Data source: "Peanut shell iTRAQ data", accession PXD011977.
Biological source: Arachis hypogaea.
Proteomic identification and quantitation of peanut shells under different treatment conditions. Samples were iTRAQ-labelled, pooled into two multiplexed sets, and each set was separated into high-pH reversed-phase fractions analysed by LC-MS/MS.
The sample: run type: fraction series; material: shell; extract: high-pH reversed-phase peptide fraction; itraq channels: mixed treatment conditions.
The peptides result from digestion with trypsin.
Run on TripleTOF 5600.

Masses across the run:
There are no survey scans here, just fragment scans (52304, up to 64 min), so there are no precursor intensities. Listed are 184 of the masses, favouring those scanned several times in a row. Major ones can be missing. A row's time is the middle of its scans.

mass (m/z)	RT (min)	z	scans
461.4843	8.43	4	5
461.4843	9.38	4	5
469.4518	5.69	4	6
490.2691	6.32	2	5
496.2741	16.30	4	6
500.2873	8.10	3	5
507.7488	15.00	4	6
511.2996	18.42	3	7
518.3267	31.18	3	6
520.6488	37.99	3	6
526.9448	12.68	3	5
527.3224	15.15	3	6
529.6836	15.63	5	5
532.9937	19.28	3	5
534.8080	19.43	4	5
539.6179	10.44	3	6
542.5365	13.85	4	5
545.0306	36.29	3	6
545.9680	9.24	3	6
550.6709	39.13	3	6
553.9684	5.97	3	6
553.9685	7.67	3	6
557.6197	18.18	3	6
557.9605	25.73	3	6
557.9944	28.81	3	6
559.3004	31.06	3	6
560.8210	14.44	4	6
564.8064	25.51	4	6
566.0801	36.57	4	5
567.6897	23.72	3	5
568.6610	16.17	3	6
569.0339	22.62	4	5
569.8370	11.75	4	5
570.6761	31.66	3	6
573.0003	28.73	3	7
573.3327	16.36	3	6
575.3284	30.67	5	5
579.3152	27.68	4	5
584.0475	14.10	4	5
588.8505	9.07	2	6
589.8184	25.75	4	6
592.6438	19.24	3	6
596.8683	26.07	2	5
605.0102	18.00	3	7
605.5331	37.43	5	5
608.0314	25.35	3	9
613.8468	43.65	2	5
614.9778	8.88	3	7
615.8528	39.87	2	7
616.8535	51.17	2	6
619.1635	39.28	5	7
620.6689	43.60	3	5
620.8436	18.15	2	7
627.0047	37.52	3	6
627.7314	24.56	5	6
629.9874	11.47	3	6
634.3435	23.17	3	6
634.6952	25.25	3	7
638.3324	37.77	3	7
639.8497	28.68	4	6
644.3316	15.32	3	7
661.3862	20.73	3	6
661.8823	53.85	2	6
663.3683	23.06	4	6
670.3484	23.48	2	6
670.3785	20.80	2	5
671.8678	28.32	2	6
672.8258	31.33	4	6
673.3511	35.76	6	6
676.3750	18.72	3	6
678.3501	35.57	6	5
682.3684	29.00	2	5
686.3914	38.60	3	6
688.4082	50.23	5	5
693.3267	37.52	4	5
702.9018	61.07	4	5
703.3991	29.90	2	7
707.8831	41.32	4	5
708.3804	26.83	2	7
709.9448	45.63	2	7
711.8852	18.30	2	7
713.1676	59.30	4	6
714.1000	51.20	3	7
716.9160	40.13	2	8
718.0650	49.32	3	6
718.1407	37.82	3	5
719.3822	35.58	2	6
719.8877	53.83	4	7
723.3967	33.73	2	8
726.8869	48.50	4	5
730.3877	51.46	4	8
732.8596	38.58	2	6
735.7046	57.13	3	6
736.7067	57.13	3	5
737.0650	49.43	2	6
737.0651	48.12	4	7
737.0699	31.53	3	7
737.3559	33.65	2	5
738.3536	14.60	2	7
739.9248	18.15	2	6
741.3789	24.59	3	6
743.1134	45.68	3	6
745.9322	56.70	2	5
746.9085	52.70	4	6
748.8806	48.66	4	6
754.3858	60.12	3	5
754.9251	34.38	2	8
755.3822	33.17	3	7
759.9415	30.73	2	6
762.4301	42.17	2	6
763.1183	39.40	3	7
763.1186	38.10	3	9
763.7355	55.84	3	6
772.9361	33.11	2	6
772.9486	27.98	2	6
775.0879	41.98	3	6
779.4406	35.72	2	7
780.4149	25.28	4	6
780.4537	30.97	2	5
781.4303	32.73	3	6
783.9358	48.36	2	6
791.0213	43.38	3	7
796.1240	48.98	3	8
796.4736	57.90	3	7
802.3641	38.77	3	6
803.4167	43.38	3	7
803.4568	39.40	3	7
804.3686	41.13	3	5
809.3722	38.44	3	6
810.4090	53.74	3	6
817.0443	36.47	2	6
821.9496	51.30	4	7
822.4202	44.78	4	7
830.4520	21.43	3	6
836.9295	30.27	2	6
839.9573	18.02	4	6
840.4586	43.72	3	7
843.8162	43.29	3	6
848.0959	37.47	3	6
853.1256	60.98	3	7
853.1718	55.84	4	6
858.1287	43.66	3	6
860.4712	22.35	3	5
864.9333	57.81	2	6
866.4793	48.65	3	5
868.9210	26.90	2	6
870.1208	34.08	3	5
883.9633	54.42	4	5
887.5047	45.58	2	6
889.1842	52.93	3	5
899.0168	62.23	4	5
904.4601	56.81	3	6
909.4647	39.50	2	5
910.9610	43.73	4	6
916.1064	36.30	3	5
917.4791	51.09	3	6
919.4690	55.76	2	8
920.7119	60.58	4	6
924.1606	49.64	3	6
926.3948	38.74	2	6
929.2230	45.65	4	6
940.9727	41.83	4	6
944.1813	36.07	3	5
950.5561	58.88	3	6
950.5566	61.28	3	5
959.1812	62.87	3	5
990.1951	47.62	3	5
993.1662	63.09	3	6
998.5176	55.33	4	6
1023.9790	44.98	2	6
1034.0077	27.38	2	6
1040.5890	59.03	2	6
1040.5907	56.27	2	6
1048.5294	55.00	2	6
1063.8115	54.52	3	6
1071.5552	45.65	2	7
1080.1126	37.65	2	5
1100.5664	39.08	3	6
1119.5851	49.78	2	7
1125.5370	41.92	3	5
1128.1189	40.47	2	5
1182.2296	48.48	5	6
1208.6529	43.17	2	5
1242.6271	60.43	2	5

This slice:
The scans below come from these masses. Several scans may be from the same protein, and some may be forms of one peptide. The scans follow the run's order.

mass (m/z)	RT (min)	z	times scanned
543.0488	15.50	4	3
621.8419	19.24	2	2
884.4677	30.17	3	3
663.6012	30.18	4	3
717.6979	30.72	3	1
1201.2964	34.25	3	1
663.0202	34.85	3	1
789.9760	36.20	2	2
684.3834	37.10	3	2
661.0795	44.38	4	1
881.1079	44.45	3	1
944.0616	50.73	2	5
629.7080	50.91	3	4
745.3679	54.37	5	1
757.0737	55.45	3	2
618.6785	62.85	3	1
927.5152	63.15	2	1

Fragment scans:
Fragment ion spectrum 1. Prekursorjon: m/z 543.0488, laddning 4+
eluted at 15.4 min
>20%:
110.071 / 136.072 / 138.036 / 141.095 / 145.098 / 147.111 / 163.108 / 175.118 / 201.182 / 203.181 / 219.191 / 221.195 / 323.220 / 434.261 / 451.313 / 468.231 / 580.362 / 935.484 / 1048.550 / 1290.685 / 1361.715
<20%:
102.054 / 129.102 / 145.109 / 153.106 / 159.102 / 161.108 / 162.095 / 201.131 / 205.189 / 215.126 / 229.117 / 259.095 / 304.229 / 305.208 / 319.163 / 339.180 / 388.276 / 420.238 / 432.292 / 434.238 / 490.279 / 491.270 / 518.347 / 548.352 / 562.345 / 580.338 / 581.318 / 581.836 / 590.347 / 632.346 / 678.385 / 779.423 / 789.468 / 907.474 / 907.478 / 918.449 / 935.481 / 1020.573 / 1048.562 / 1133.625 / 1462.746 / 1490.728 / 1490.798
Ranked matches: {"[+304.2054]-SEREEILEAEVEK[+304.2054]": "99%"}
From: non-specific serine/threonine protein kinase (Ahy_A07g036011, A0A445CF07)
Labelled peaks: 102.054 (imm E), 451.313 (y1), 468.231 (b5++), 562.345 (y2-H2O), 580.362 (y2), 581.318 (b7++), 907.478 (a5), 918.449 (b5-NH3), 935.481 (b5), 1048.562 (b6), 1290.685 (b8), 1361.715 (b9)

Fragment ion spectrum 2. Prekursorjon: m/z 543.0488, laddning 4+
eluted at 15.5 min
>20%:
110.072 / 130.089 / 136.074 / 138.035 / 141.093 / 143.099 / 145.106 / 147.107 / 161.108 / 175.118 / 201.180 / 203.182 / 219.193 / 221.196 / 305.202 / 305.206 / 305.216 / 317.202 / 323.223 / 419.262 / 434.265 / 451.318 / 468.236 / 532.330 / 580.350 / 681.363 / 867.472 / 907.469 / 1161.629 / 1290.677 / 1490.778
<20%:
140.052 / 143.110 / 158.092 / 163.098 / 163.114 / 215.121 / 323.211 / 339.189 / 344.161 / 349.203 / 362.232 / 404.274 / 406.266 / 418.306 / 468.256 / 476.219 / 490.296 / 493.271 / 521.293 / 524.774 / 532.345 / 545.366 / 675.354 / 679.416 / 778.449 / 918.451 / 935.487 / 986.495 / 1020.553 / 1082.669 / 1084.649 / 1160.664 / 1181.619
The same precursor as scan 1 and at about the same time. The peaks in common include that scan's b5, b5++, b8, y1 and y2.
Ranked matches: {"[+304.2054]-SEREEILEAEVEK[+304.2054]": "99%"}
From: non-specific serine/threonine protein kinase (Ahy_A07g036011, A0A445CF07)
Labelled peaks: 451.318 (y1), 468.236 (b5++), 521.293 (b2), 524.774 (b6++), 580.350 (y2), 679.416 (y3), 681.363 (b9++), 907.469 (a5), 918.451 (b5-NH3), 935.487 (b5), 1161.629 (b7), 1290.677 (b8), 1490.778 (b10)

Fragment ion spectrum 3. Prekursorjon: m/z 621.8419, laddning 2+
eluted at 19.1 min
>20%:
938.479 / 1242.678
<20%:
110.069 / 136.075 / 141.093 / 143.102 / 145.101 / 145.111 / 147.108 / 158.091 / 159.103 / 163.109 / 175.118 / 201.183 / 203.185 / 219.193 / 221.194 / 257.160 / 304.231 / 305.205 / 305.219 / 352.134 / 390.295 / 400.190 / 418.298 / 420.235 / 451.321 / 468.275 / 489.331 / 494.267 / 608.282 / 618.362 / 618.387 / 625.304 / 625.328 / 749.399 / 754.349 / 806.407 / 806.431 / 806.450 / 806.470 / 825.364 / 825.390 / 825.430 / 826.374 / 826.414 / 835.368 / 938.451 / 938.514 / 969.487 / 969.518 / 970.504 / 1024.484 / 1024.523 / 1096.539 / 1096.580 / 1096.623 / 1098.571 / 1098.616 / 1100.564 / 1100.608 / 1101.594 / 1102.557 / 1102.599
Ranked matches: {"[+304.2054]-IAEMGYVR": "99%"}
From: DNA sliding clamp PCNA (Ahy_A06g026732, A0A445CLH1)
Labelled peaks: 136.075 (imm Y), 158.091 (y1-NH3), 175.118 (y1), 257.160 (y2-NH3), 390.295 (a1), 418.298 (b1), 489.331 (b2), 494.267 (y4), 608.282 (y5-NH3), 618.387 (b3), 625.304 (y5), 749.399 (b4), 754.349 (y6), 806.431 (b5), 825.390 (y7), 969.487 (b6), 1242.678 (precursor)

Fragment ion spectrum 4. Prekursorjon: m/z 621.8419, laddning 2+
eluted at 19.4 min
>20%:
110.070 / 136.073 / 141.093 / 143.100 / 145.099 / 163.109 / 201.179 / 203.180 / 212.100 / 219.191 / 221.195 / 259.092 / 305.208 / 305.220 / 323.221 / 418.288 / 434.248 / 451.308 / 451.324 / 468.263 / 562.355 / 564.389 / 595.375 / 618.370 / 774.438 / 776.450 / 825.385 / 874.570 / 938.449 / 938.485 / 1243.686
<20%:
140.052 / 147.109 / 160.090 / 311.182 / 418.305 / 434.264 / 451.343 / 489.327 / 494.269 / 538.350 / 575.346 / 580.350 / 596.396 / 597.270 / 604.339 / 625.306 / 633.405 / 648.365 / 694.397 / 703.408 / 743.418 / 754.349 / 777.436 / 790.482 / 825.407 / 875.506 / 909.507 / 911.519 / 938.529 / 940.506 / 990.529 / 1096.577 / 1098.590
The same precursor as scan 3 and at about the same time. Recurring here: that scan's b2, y4, y5, y6 and y7.
Ranked matches: {"[+304.2054]-IAEMGYVR": "90%"}
From: DNA sliding clamp PCNA (Ahy_A06g026732, A0A445CLH1)
Labelled peaks: 136.073 (imm Y), 305.208 (intact tag), 489.327 (b2), 494.269 (y4), 618.370 (b3), 625.306 (y5), 754.349 (y6), 825.385 (y7)

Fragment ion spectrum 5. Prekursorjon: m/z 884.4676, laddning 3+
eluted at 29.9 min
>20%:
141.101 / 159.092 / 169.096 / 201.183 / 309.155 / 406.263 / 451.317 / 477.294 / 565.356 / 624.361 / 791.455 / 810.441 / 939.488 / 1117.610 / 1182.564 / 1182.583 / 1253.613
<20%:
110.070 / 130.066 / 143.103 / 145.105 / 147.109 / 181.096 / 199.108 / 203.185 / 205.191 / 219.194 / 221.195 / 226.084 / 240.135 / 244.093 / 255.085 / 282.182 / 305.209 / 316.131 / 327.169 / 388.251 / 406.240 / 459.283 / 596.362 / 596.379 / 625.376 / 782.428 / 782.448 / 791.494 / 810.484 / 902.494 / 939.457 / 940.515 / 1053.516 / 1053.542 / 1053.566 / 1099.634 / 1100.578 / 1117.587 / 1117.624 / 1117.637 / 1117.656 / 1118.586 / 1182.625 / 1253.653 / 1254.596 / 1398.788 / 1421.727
Ranked matches: {"[+304.2054]-TAFWENEAPALPTQPENK[+304.2054]": "99%"}
From: HMA domain-containing protein (Ahy_A02g008414, A0A445EEB0)
Labelled peaks: 141.101 (internal AP-CO), 159.092 (imm W), 169.096 (internal AP), 181.096 (internal PT-H2O), 199.108 (internal PT), 226.084 (internal EN-H2O), 240.135 (internal APA), 244.093 (internal EN), 282.182 (internal PAL), 316.131 (internal WE), 406.263 (b1), 451.317 (y1), 459.283 (b2-H2O), 477.294 (b2), 565.356 (y2), 596.379 (a3), 624.361 (b3), 782.448 (a4), 791.455 (y4), 810.441 (b4), 902.494 (y5-NH3), 939.488 (b5), 1053.542 (b6), 1100.578 (y7-NH3), 1117.610 (y7), 1182.564 (b7), 1253.613 (b8), 1398.788 (y10), 1421.727 (b10)

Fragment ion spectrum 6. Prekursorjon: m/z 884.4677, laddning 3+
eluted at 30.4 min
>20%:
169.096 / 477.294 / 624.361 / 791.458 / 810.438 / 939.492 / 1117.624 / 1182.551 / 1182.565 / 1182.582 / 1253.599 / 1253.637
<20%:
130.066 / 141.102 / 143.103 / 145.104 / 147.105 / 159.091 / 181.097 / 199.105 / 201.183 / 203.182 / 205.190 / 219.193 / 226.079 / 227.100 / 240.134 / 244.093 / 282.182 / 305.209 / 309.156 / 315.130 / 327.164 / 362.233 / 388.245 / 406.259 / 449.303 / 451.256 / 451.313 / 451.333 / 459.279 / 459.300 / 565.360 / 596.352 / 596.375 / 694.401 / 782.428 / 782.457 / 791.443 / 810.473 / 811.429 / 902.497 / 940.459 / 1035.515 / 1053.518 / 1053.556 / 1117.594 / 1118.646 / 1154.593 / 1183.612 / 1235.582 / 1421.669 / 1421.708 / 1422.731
Same precursor as scan 5. Shared peaks include scan 5's b6, b7, b8, b10, y1, y2, y4 and y7.
Ranked matches: {"[+304.2054]-TAFWENEAPALPTQPENK[+304.2054]": "99%"}
From: HMA domain-containing protein (Ahy_A02g008414, A0A445EEB0)
Labelled peaks: 141.102 (internal AP-CO), 159.091 (imm W), 169.096 (internal AP), 181.097 (internal PT-H2O), 199.105 (internal PT), 226.079 (internal EN-H2O), 227.100 (internal PE), 240.134 (internal APA), 244.093 (internal EN), 282.182 (internal PAL), 305.209 (intact tag), 309.156 (internal PTQ-H2O), 315.130 (internal NEA), 327.164 (internal PTQ), 406.259 (b1), 449.303 (a2), 451.256 (y5-H2O++), 451.313 (y1), 459.279 (b2-H2O), 477.294 (b2), 565.360 (y2), 596.375 (a3), 624.361 (b3), 694.401 (y3), 791.458 (y4), 810.438 (b4), 902.497 (y5-NH3), 939.492 (b5), 1035.515 (b6-H2O), 1053.518 (b6), 1117.624 (y7), 1182.565 (b7), 1235.582 (b8-H2O), 1253.599 (b8), 1421.708 (b10)

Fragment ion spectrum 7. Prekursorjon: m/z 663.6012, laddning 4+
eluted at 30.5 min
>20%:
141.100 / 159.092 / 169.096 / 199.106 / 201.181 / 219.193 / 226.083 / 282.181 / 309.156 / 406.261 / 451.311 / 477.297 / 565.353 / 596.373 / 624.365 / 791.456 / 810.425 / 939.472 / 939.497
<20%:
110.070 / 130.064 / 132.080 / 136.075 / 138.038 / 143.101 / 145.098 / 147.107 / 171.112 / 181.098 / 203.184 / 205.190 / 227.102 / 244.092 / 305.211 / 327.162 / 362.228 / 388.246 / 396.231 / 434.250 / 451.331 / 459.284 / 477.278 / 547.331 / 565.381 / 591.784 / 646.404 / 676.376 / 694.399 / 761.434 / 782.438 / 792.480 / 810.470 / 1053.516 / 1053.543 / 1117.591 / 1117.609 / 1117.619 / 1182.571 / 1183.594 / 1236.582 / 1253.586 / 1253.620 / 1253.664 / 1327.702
Same neutral mass as scan 5, in a different charge state. Shared peaks include scan 5's b5, b6, b7, b8, y1, y2, y4 and y7.
Ranked matches: {"[+304.2054]-TAFWENEAPALPTQPENK[+304.2054]": "99%"}
From: HMA domain-containing protein (Ahy_A02g008414, A0A445EEB0)
Labelled peaks: 159.092 (imm W), 169.096 (internal AP), 171.112 (internal PT-CO), 181.098 (internal PT-H2O), 199.106 (internal PT), 226.083 (internal EN-H2O), 227.102 (internal PE), 244.092 (internal EN), 282.181 (internal PAL), 305.211 (intact tag), 396.231 (y4++), 406.261 (b1), 451.311 (y1), 459.284 (b2-H2O), 477.297 (b2), 565.353 (y2), 596.373 (a3), 624.365 (b3), 694.399 (y3), 791.456 (y4), 939.497 (b5), 1053.543 (b6), 1117.619 (y7), 1182.571 (b7), 1236.582 (b8-NH3), 1253.620 (b8)

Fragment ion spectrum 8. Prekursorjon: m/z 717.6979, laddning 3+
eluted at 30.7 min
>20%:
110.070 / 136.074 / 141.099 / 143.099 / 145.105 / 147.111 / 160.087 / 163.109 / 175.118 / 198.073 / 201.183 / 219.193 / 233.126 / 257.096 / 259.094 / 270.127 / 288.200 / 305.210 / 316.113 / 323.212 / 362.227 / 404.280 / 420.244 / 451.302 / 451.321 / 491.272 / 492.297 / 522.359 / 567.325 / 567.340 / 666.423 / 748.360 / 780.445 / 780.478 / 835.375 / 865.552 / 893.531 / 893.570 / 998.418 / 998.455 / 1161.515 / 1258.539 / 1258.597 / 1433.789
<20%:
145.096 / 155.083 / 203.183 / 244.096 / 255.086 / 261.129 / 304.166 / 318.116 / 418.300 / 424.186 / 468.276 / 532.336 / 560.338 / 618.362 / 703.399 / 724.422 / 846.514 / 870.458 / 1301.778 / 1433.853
Ranked matches: {"[+304.2054]-VYVGGIPYYSTEDDIR": "99%"}
From: Protein gar2 (Ahy_A09g041828, A0A445BDW3)
Labelled peaks: 136.074 (imm Y), 175.118 (y1), 288.200 (y2), 305.210 (intact tag), 404.280 (b1), 424.186 (internal PYY), 567.340 (b2), 666.423 (b3), 748.360 (y6), 780.445 (b5), 835.375 (y7), 893.531 (b6), 998.455 (y8), 1161.515 (y9), 1258.539 (y10)

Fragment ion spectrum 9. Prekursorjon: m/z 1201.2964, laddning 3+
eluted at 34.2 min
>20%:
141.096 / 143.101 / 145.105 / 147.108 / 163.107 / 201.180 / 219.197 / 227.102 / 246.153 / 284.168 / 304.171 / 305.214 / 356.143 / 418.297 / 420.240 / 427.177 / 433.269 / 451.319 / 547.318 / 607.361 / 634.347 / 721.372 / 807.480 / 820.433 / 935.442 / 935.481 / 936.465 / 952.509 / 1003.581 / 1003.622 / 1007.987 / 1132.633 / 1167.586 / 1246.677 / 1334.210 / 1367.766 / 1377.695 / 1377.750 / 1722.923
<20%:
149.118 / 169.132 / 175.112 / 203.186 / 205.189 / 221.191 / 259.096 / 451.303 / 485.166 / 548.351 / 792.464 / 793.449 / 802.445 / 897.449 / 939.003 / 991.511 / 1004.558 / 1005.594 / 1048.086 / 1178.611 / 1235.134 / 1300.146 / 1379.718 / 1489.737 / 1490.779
Ranked matches: {"[+304.2054]-QNSSVDK[+304.2054]PEEATTVEMNEPVSLTFALR with an M+1 precursor": "98%"}
From: DNA sliding clamp PCNA (Ahy_A06g026732, A0A445CLH1)
Labelled peaks: 305.214 (intact tag), 356.143 (internal PEE), 433.269 (b1), 547.318 (b2), 607.361 (y5), 634.347 (b3), 721.372 (b4), 802.445 (b5-H2O), 807.480 (y7), 820.433 (b5), 935.481 (b6), 939.003 (b12-H2O++), 1003.581 (y9), 1132.633 (y10), 1235.134 (b17++), 1246.677 (y11), 1367.766 (b7), 1377.695 (y12), 1489.737 (y13-NH3), 1722.923 (b10)

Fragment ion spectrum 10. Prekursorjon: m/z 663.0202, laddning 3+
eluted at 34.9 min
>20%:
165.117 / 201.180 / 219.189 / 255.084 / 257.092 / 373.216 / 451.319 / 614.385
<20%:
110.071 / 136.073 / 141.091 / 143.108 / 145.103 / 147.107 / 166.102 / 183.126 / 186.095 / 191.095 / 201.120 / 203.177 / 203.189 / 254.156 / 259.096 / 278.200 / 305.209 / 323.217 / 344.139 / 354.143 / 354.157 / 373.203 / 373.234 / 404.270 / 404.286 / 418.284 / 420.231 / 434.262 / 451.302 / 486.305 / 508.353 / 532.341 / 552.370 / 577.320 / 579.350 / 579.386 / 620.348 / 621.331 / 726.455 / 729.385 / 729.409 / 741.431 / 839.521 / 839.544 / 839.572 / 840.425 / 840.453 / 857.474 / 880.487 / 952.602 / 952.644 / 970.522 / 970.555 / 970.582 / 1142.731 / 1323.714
Ranked matches: unidentified

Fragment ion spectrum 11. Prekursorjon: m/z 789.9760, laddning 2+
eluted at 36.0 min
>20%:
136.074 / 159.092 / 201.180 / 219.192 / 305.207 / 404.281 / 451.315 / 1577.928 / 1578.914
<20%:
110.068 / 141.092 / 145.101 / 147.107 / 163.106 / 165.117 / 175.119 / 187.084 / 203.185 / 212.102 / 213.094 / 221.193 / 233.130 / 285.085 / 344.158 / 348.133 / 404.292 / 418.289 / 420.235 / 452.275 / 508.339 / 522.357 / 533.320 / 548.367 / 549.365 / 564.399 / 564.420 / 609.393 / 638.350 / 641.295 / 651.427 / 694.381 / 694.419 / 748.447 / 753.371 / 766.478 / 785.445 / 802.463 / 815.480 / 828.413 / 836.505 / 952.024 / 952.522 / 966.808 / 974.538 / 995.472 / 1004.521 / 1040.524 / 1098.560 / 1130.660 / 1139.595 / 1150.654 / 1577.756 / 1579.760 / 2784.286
Ranked matches: {"[+304.2054]-VAYFVFPK[+304.2054]": "70%", "[+304.2054]-FPHLESLK[+304.2054]": "5%", "other": "25%"}
From: Uncharacterized protein (Ahy_Scaffold1g107042, A0A444WU83), if the peptide is right
Labelled peaks, taking the likeliest candidate: 136.074 (imm Y), 404.281 (b1), 451.315 (y1), 548.367 (y2), 785.445 (b4)

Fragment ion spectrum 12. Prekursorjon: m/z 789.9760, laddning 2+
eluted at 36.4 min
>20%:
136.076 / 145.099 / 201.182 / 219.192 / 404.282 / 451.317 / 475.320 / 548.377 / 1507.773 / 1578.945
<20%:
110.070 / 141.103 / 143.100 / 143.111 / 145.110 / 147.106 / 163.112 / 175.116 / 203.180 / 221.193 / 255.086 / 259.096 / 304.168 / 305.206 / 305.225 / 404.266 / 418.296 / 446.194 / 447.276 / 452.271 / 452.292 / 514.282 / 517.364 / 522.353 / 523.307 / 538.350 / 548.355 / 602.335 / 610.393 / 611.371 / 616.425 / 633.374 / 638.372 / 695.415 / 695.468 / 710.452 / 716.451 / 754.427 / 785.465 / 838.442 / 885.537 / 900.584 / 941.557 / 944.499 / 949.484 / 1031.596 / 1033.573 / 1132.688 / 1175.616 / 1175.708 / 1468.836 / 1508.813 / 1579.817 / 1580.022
Ranked matches: {"[+304.2054]-VAYFVFPK[+304.2054]": "99%"}
From: Uncharacterized protein (Ahy_Scaffold1g107042, A0A444WU83)
Labelled peaks: 136.076 (imm Y), 404.282 (b1), 451.317 (y1), 475.320 (b2), 548.377 (y2), 610.393 (a3), 638.372 (b3), 785.465 (b4), 1031.596 (b6)

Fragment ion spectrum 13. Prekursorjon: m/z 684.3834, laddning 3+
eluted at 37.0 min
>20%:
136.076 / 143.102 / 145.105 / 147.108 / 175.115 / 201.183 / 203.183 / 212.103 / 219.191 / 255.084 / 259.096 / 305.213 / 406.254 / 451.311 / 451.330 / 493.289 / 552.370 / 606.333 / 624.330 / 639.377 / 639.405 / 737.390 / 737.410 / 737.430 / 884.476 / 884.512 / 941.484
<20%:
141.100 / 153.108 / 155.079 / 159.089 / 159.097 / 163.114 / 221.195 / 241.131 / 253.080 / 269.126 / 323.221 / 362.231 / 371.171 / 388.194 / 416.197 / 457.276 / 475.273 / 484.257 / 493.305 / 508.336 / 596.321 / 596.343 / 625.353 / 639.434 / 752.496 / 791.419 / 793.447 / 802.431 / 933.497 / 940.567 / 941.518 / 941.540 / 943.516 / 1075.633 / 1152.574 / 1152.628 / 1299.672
Ranked matches: {"[+304.2054]-TSMLFGPNFISTK[+304.2054]": "50%", "[+304.2054]-TSMLFGPNFLSTK[+304.2054]": "50%"}
From: (S)-hydroxynitrile lyase (Ahy_A01g004878, A0A445EXE8)
Labelled peaks, taking the likeliest candidate: 269.126 (internal GPN), 305.213 (intact tag), 406.254 (b1), 451.311 (y1), 475.273 (b2-H2O), 493.289 (b2), 552.370 (y2), 596.343 (a3), 606.333 (b3-H2O), 624.330 (b3), 639.405 (y3), 737.410 (b4), 752.496 (y4), 884.476 (b5), 941.518 (b6), 1299.672 (b9)

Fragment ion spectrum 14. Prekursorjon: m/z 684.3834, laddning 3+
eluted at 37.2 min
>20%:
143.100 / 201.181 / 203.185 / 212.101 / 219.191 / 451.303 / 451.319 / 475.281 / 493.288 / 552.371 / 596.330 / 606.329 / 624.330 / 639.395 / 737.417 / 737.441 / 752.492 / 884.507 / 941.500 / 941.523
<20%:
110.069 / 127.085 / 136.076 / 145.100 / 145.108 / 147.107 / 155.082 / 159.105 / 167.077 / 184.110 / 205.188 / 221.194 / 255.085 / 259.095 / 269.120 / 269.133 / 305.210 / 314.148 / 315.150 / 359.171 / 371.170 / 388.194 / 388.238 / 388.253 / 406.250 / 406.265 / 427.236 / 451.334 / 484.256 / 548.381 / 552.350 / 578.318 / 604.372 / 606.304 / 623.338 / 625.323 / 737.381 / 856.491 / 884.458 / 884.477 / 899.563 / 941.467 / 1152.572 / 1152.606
Ranked matches: {"[+304.2054]-TSMLFGPNFISTK[+304.2054]": "50%", "[+304.2054]-TSMLFGPNFLSTK[+304.2054]": "50%"}
From: (S)-hydroxynitrile lyase (Ahy_A01g004878, A0A445EXE8)
Labelled peaks, taking the likeliest candidate: 155.082 (internal GP), 184.110 (internal PN-CO), 212.101 (internal PN), 359.171 (internal PNF), 406.265 (b1), 451.319 (y1), 475.281 (b2-H2O), 493.288 (b2), 552.371 (y2), 596.330 (a3), 606.329 (b3-H2O), 624.330 (b3), 639.395 (y3), 737.417 (b4), 752.492 (y4), 856.491 (a5), 884.477 (b5), 899.563 (y5), 941.500 (b6), 1152.606 (b8)

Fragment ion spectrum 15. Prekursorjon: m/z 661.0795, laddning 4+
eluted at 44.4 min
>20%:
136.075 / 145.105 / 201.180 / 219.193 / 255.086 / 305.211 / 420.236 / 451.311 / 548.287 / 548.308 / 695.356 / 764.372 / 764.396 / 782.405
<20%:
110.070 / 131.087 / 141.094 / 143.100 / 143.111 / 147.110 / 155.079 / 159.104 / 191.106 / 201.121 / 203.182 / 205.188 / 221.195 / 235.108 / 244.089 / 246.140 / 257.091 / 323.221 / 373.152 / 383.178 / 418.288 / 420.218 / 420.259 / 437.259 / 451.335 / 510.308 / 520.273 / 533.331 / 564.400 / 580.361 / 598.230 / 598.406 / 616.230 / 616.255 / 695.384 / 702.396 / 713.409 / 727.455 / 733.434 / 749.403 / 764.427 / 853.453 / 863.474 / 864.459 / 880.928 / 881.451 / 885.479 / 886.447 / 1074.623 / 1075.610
Ranked matches: {"[+304.2054]-DQFSVPGMSQDFLGDDFK[+304.2054]": "90%"}
From: Uncharacterized protein (Ahy_Scaffold1g107042, A0A444WU83)
Labelled peaks: 305.211 (intact tag), 373.152 (internal PGMS), 420.236 (b1), 451.311 (y1), 548.308 (b2), 695.356 (b3), 713.409 (y3), 764.396 (b4-H2O), 782.405 (b4), 880.928 (y13++), 881.451 (b5), 885.479 (y5)

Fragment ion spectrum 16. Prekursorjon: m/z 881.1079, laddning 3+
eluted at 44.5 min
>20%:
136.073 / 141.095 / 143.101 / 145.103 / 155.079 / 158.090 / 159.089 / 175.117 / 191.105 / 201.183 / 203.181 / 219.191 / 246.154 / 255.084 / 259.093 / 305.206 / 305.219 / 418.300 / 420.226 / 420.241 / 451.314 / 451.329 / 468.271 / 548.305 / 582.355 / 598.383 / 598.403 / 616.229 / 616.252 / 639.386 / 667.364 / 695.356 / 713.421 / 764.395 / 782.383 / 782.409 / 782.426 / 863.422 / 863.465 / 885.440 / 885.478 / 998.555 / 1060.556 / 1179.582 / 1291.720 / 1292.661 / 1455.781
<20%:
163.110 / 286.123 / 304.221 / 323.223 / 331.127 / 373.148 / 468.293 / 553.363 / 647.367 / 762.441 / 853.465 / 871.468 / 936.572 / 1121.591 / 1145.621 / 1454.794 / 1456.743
Same neutral mass as scan 15, at another charge and at about the same time. Shared peaks include scan 15's b1, b2, b3, b4, y1, y3 and y5.
Ranked matches: {"[+304.2054]-DQFSVPGMSQDFLGDDFK[+304.2054]": "99%"}
From: Uncharacterized protein (Ahy_Scaffold1g107042, A0A444WU83)
Labelled peaks: 286.123 (internal PGM), 331.127 (internal SQD), 420.241 (b1), 451.314 (y1), 548.305 (b2), 598.383 (y2), 667.364 (a3), 695.356 (b3), 713.421 (y3), 764.395 (b4-H2O), 782.409 (b4), 863.465 (b5-H2O), 885.478 (y5), 998.555 (y6), 1145.621 (y7)

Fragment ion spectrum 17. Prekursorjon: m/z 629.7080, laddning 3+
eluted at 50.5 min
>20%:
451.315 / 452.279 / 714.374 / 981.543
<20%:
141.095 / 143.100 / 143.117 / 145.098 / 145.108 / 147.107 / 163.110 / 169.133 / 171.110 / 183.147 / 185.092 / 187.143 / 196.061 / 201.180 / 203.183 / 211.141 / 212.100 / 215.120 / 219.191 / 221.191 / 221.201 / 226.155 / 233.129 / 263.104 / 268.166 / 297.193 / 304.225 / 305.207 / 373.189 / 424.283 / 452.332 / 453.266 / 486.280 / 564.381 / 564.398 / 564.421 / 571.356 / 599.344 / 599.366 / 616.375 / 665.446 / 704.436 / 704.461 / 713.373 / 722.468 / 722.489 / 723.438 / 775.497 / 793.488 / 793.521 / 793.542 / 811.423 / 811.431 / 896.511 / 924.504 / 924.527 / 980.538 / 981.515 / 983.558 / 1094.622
Ranked matches: {"[+304.2054]-FFDPLGLAGTIK[+304.2054]": "99%"}
From: Chlorophyll a-b binding protein, chloroplastic (Ahy_B10g101278, A0A444WZ23)
Labelled peaks: 143.117 (internal LG-CO), 171.110 (internal LG), 268.166 (internal PLG), 424.283 (a1), 451.315 (y1), 452.279 (b1), 564.398 (y2), 571.356 (a2), 599.344 (b2), 665.446 (y3), 704.461 (y4-H2O), 714.374 (b3), 722.468 (y4), 775.497 (y5-H2O), 793.521 (y5), 811.431 (b4), 896.511 (a5), 924.504 (b5), 981.543 (b6), 1094.622 (b7)

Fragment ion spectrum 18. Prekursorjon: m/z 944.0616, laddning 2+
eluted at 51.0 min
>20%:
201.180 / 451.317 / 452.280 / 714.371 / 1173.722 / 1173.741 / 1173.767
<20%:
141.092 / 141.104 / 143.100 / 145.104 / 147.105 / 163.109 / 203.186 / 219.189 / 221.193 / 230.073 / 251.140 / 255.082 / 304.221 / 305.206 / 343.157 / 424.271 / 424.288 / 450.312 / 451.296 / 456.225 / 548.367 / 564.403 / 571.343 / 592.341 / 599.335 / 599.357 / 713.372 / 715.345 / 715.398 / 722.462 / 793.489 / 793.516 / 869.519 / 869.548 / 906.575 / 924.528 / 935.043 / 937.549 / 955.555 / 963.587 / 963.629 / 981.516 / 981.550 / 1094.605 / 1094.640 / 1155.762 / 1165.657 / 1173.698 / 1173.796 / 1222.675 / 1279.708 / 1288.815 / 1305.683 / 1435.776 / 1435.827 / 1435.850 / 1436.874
Same neutral mass as scan 17, in a different charge state. Recurring here: scan 17's b2, b3, b6, b7, y1, y2, y4 and y5.
Ranked matches: {"[+304.2054]-FFDPLGLAGTIK[+304.2054]": "99%"}
From: Chlorophyll a-b binding protein, chloroplastic (Ahy_B10g101278, A0A444WZ23)
Labelled peaks: 424.288 (a1), 451.317 (y1), 452.280 (b1), 564.403 (y2), 599.357 (b2), 714.371 (b3), 722.462 (y4), 793.516 (y5), 906.575 (y6), 924.528 (b5), 935.043 (precursor-H2O++), 963.629 (y7), 981.550 (b6), 1094.605 (b7), 1155.762 (y9-H2O), 1165.657 (b8), 1173.741 (y9), 1222.675 (b9), 1435.850 (y11)

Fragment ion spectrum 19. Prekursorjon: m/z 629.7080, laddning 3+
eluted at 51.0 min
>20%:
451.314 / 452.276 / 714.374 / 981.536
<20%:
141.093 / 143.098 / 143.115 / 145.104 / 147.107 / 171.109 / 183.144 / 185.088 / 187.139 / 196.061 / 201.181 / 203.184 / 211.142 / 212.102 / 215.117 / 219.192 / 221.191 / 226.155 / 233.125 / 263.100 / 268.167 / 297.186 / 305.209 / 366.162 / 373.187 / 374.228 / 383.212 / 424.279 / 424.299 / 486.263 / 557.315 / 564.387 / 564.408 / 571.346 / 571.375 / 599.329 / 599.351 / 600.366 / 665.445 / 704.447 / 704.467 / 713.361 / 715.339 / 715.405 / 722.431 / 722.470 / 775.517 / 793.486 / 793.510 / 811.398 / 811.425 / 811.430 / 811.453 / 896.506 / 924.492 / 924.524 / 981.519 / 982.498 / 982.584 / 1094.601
The same precursor as scan 17. Shared peaks include that scan's b5, b6, b7, y1, y2, y3, y4 and y5.
Ranked matches: {"[+304.2054]-FFDPLGLAGTIK[+304.2054]": "99%"}
From: Chlorophyll a-b binding protein, chloroplastic (Ahy_B10g101278, A0A444WZ23)
Labelled peaks: 211.142 (internal PL), 263.100 (internal FD), 268.167 (internal PLG), 424.279 (a1), 451.314 (y1), 452.276 (b1), 564.408 (y2), 571.346 (a2), 599.351 (b2), 665.445 (y3), 704.467 (y4-H2O), 714.374 (b3), 722.470 (y4), 793.510 (y5), 811.430 (b4), 924.524 (b5), 981.536 (b6), 1094.601 (b7)

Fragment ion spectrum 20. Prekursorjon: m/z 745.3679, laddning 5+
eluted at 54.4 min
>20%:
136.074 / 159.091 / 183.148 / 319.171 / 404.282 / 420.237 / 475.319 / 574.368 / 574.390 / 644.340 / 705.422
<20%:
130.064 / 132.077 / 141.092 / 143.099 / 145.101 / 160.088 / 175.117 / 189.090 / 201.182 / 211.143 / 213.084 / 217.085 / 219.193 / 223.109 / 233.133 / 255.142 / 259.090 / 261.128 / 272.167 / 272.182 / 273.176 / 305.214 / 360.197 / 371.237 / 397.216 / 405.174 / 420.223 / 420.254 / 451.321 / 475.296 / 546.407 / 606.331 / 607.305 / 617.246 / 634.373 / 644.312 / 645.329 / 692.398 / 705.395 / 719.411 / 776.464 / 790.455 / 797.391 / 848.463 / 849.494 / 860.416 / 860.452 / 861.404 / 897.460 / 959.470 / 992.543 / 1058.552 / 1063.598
Ranked matches: {"[+304.2054]-VAVMASEENDAPIWISDDGPYVVVTDPLDGSR with an M+1 precursor": "70%", "[+304.2054]-VAVMASEEN[+0.9840]DAPIWISDDGPYVVVTDPLDGSR": "20%"}
From: fructose-bisphosphatase (Ahy_B03g063337, A0A444ZWW0)
Labelled peaks, taking the likeliest candidate: 136.074 (imm Y), 159.091 (imm W), 160.088 (y3++), 175.117 (y1), 183.148 (internal PI-CO), 211.143 (internal PI), 217.085 (internal SE), 305.214 (intact tag), 319.171 (y3), 404.282 (b1), 475.319 (b2), 574.390 (b3), 644.340 (y6), 705.422 (b4), 776.464 (b5), 860.416 (y8), 959.470 (y9), 992.543 (b7), 1058.552 (y10)

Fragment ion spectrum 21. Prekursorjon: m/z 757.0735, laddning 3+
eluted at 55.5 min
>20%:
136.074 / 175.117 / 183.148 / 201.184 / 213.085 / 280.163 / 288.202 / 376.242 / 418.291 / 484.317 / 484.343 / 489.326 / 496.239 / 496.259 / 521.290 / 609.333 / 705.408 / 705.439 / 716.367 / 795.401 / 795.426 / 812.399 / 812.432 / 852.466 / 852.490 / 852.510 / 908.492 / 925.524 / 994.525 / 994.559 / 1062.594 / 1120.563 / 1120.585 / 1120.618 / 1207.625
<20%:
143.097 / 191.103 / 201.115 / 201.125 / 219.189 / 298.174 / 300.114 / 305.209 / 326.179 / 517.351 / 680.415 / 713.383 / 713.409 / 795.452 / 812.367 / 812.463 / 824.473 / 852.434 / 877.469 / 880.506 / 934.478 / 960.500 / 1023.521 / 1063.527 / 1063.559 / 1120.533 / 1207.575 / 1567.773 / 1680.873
Ranked matches: {"[+304.2054]-LVYEANPLSFIVEQAGGR with an M+2 precursor": "40%", "other": "60%"}
From: fructose-bisphosphatase (Ahy_B03g063337, A0A444ZWW0), if the peptide is right
Labelled peaks: 136.074 (imm Y), 175.117 (y1), 418.291 (b1), 680.415 (b3), 716.367 (y7), 812.432 (y8-NH3), 852.510 (a5), 880.506 (b5), 994.559 (b6), 1063.559 (y10)

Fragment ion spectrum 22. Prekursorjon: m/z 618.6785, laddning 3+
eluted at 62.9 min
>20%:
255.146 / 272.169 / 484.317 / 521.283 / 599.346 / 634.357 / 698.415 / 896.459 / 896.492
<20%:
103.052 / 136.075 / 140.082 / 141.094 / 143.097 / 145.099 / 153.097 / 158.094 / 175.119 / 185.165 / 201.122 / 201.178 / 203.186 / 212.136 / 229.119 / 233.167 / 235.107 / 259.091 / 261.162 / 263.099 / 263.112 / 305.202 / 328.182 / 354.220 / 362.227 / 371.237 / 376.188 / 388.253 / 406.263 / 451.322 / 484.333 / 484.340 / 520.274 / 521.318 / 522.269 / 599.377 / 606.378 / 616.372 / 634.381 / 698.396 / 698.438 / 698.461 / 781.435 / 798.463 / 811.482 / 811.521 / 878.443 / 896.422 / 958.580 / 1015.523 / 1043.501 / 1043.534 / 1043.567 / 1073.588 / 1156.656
Ranked matches: {"[+304.2054]-TDIFDFLVDIVPR": "99%"}
From: Core Histone H2A/H2B/H3 domain-containing protein (Ahy_A08g041221, A0A445C223)
Labelled peaks: 158.094 (y1-NH3), 175.119 (y1), 201.122 (internal DI-CO), 229.119 (internal DI), 235.107 (internal FD-CO), 255.146 (y2-NH3), 263.099 (internal FD), 272.169 (y2), 328.182 (internal LVD), 371.237 (y3), 406.263 (b1), 484.317 (y4), 521.283 (b2), 599.346 (y5), 606.378 (a3), 634.357 (b3), 698.415 (y6), 781.435 (b4), 878.443 (b5-H2O), 896.459 (b5), 958.580 (y8), 1043.534 (b6), 1073.588 (y9)

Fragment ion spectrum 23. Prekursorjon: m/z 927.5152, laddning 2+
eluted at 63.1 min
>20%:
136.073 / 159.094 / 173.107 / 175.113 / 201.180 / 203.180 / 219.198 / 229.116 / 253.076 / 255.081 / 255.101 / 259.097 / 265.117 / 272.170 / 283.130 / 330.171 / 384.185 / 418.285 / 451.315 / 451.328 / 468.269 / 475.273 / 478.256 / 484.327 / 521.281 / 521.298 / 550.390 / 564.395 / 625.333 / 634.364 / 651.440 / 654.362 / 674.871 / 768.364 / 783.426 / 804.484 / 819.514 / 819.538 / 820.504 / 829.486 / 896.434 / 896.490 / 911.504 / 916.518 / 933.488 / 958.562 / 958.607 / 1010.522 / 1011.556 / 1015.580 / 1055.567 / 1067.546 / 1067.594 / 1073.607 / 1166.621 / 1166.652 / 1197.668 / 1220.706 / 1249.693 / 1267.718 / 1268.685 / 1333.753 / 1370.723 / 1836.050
Same neutral mass as scan 22, at another charge and at about the same time. Recurring here: that scan's b2, b3, y2, y4, y8 and y9.
Ranked matches: {"[+304.2054]-TDIFDFLVDIVPR": "90%"}
From: Core Histone H2A/H2B/H3 domain-containing protein (Ahy_A08g041221, A0A445C223)
Labelled peaks: 272.170 (y2), 484.327 (y4), 521.281 (b2), 634.364 (b3), 958.562 (y8), 1073.607 (y9), 1333.753 (y11), 1370.723 (b9)

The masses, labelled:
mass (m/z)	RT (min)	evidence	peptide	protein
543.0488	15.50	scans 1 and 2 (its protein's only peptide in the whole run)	[+304.2054]-SEREEILEAEVEK[+304.2054]	non-specific serine/threonine protein kinase (A0A445CF07) (rests on one peptide)
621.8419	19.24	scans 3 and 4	[+304.2054]-IAEMGYVR	DNA sliding clamp PCNA (A0A445CLH1)
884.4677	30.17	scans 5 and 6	[+304.2054]-TAFWENEAPALPTQPENK[+304.2054]	HMA domain-containing protein (A0A445EEB0)
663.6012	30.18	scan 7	[+304.2054]-TAFWENEAPALPTQPENK[+304.2054]	HMA domain-containing protein (A0A445EEB0)
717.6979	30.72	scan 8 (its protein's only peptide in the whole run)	[+304.2054]-VYVGGIPYYSTEDDIR	Protein gar2 (A0A445BDW3) (rests on one peptide)
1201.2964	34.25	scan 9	[+304.2054]-QNSSVDK[+304.2054]PEEATTVEMNEPVSLTFALR with an M+1 precursor	DNA sliding clamp PCNA (A0A445CLH1)
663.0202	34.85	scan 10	not assigned	-
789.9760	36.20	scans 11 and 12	[+304.2054]-VAYFVFPK[+304.2054]	Uncharacterized protein (A0A444WU83)
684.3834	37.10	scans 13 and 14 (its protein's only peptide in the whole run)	[+304.2054]-TSMLFGPNFISTK[+304.2054] (I or L uncertain)	(S)-hydroxynitrile lyase (A0A445EXE8) (rests on one peptide)
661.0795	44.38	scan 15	[+304.2054]-DQFSVPGMSQDFLGDDFK[+304.2054]	Uncharacterized protein (A0A444WU83)
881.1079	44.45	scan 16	[+304.2054]-DQFSVPGMSQDFLGDDFK[+304.2054]	Uncharacterized protein (A0A444WU83)
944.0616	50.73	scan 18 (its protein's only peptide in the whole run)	[+304.2054]-FFDPLGLAGTIK[+304.2054]	Chlorophyll a-b binding protein, chloroplastic (A0A444WZ23) (rests on one peptide)
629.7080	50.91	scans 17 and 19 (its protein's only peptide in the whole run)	[+304.2054]-FFDPLGLAGTIK[+304.2054]	Chlorophyll a-b binding protein, chloroplastic (A0A444WZ23) (rests on one peptide)
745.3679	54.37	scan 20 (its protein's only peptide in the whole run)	[+304.2054]-VAVMASEENDAPIWISDDGPYVVVTDPLDGSR with an M+1 precursor (uncertain)	fructose-bisphosphatase (A0A444ZWW0) (rests on one peptide)
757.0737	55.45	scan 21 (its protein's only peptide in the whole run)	[+304.2054]-LVYEANPLSFIVEQAGGR with an M+2 precursor (only a guess)	fructose-bisphosphatase (A0A444ZWW0), if the peptide is right (rests on one peptide)
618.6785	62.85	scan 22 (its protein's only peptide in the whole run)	[+304.2054]-TDIFDFLVDIVPR	Core Histone H2A/H2B/H3 domain-containing protein (A0A445C223) (rests on one peptide)
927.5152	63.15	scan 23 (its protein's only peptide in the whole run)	[+304.2054]-TDIFDFLVDIVPR	Core Histone H2A/H2B/H3 domain-containing protein (A0A445C223) (rests on one peptide)

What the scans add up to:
- Scans 3, 4 and 9: 2 peptides of DNA sliding clamp PCNA (Ahy_A06g026732, A0A445CLH1). These scans cover residues 184-210 and 241-248 of its 266 residues.
- Scans 12, 15 and 16: 2 peptides of Uncharacterized protein (Ahy_Scaffold1g107042, A0A444WU83). These scans cover residues 357-364 and 1107-1124 of its 1264 residues. Scan 11 may belong here too.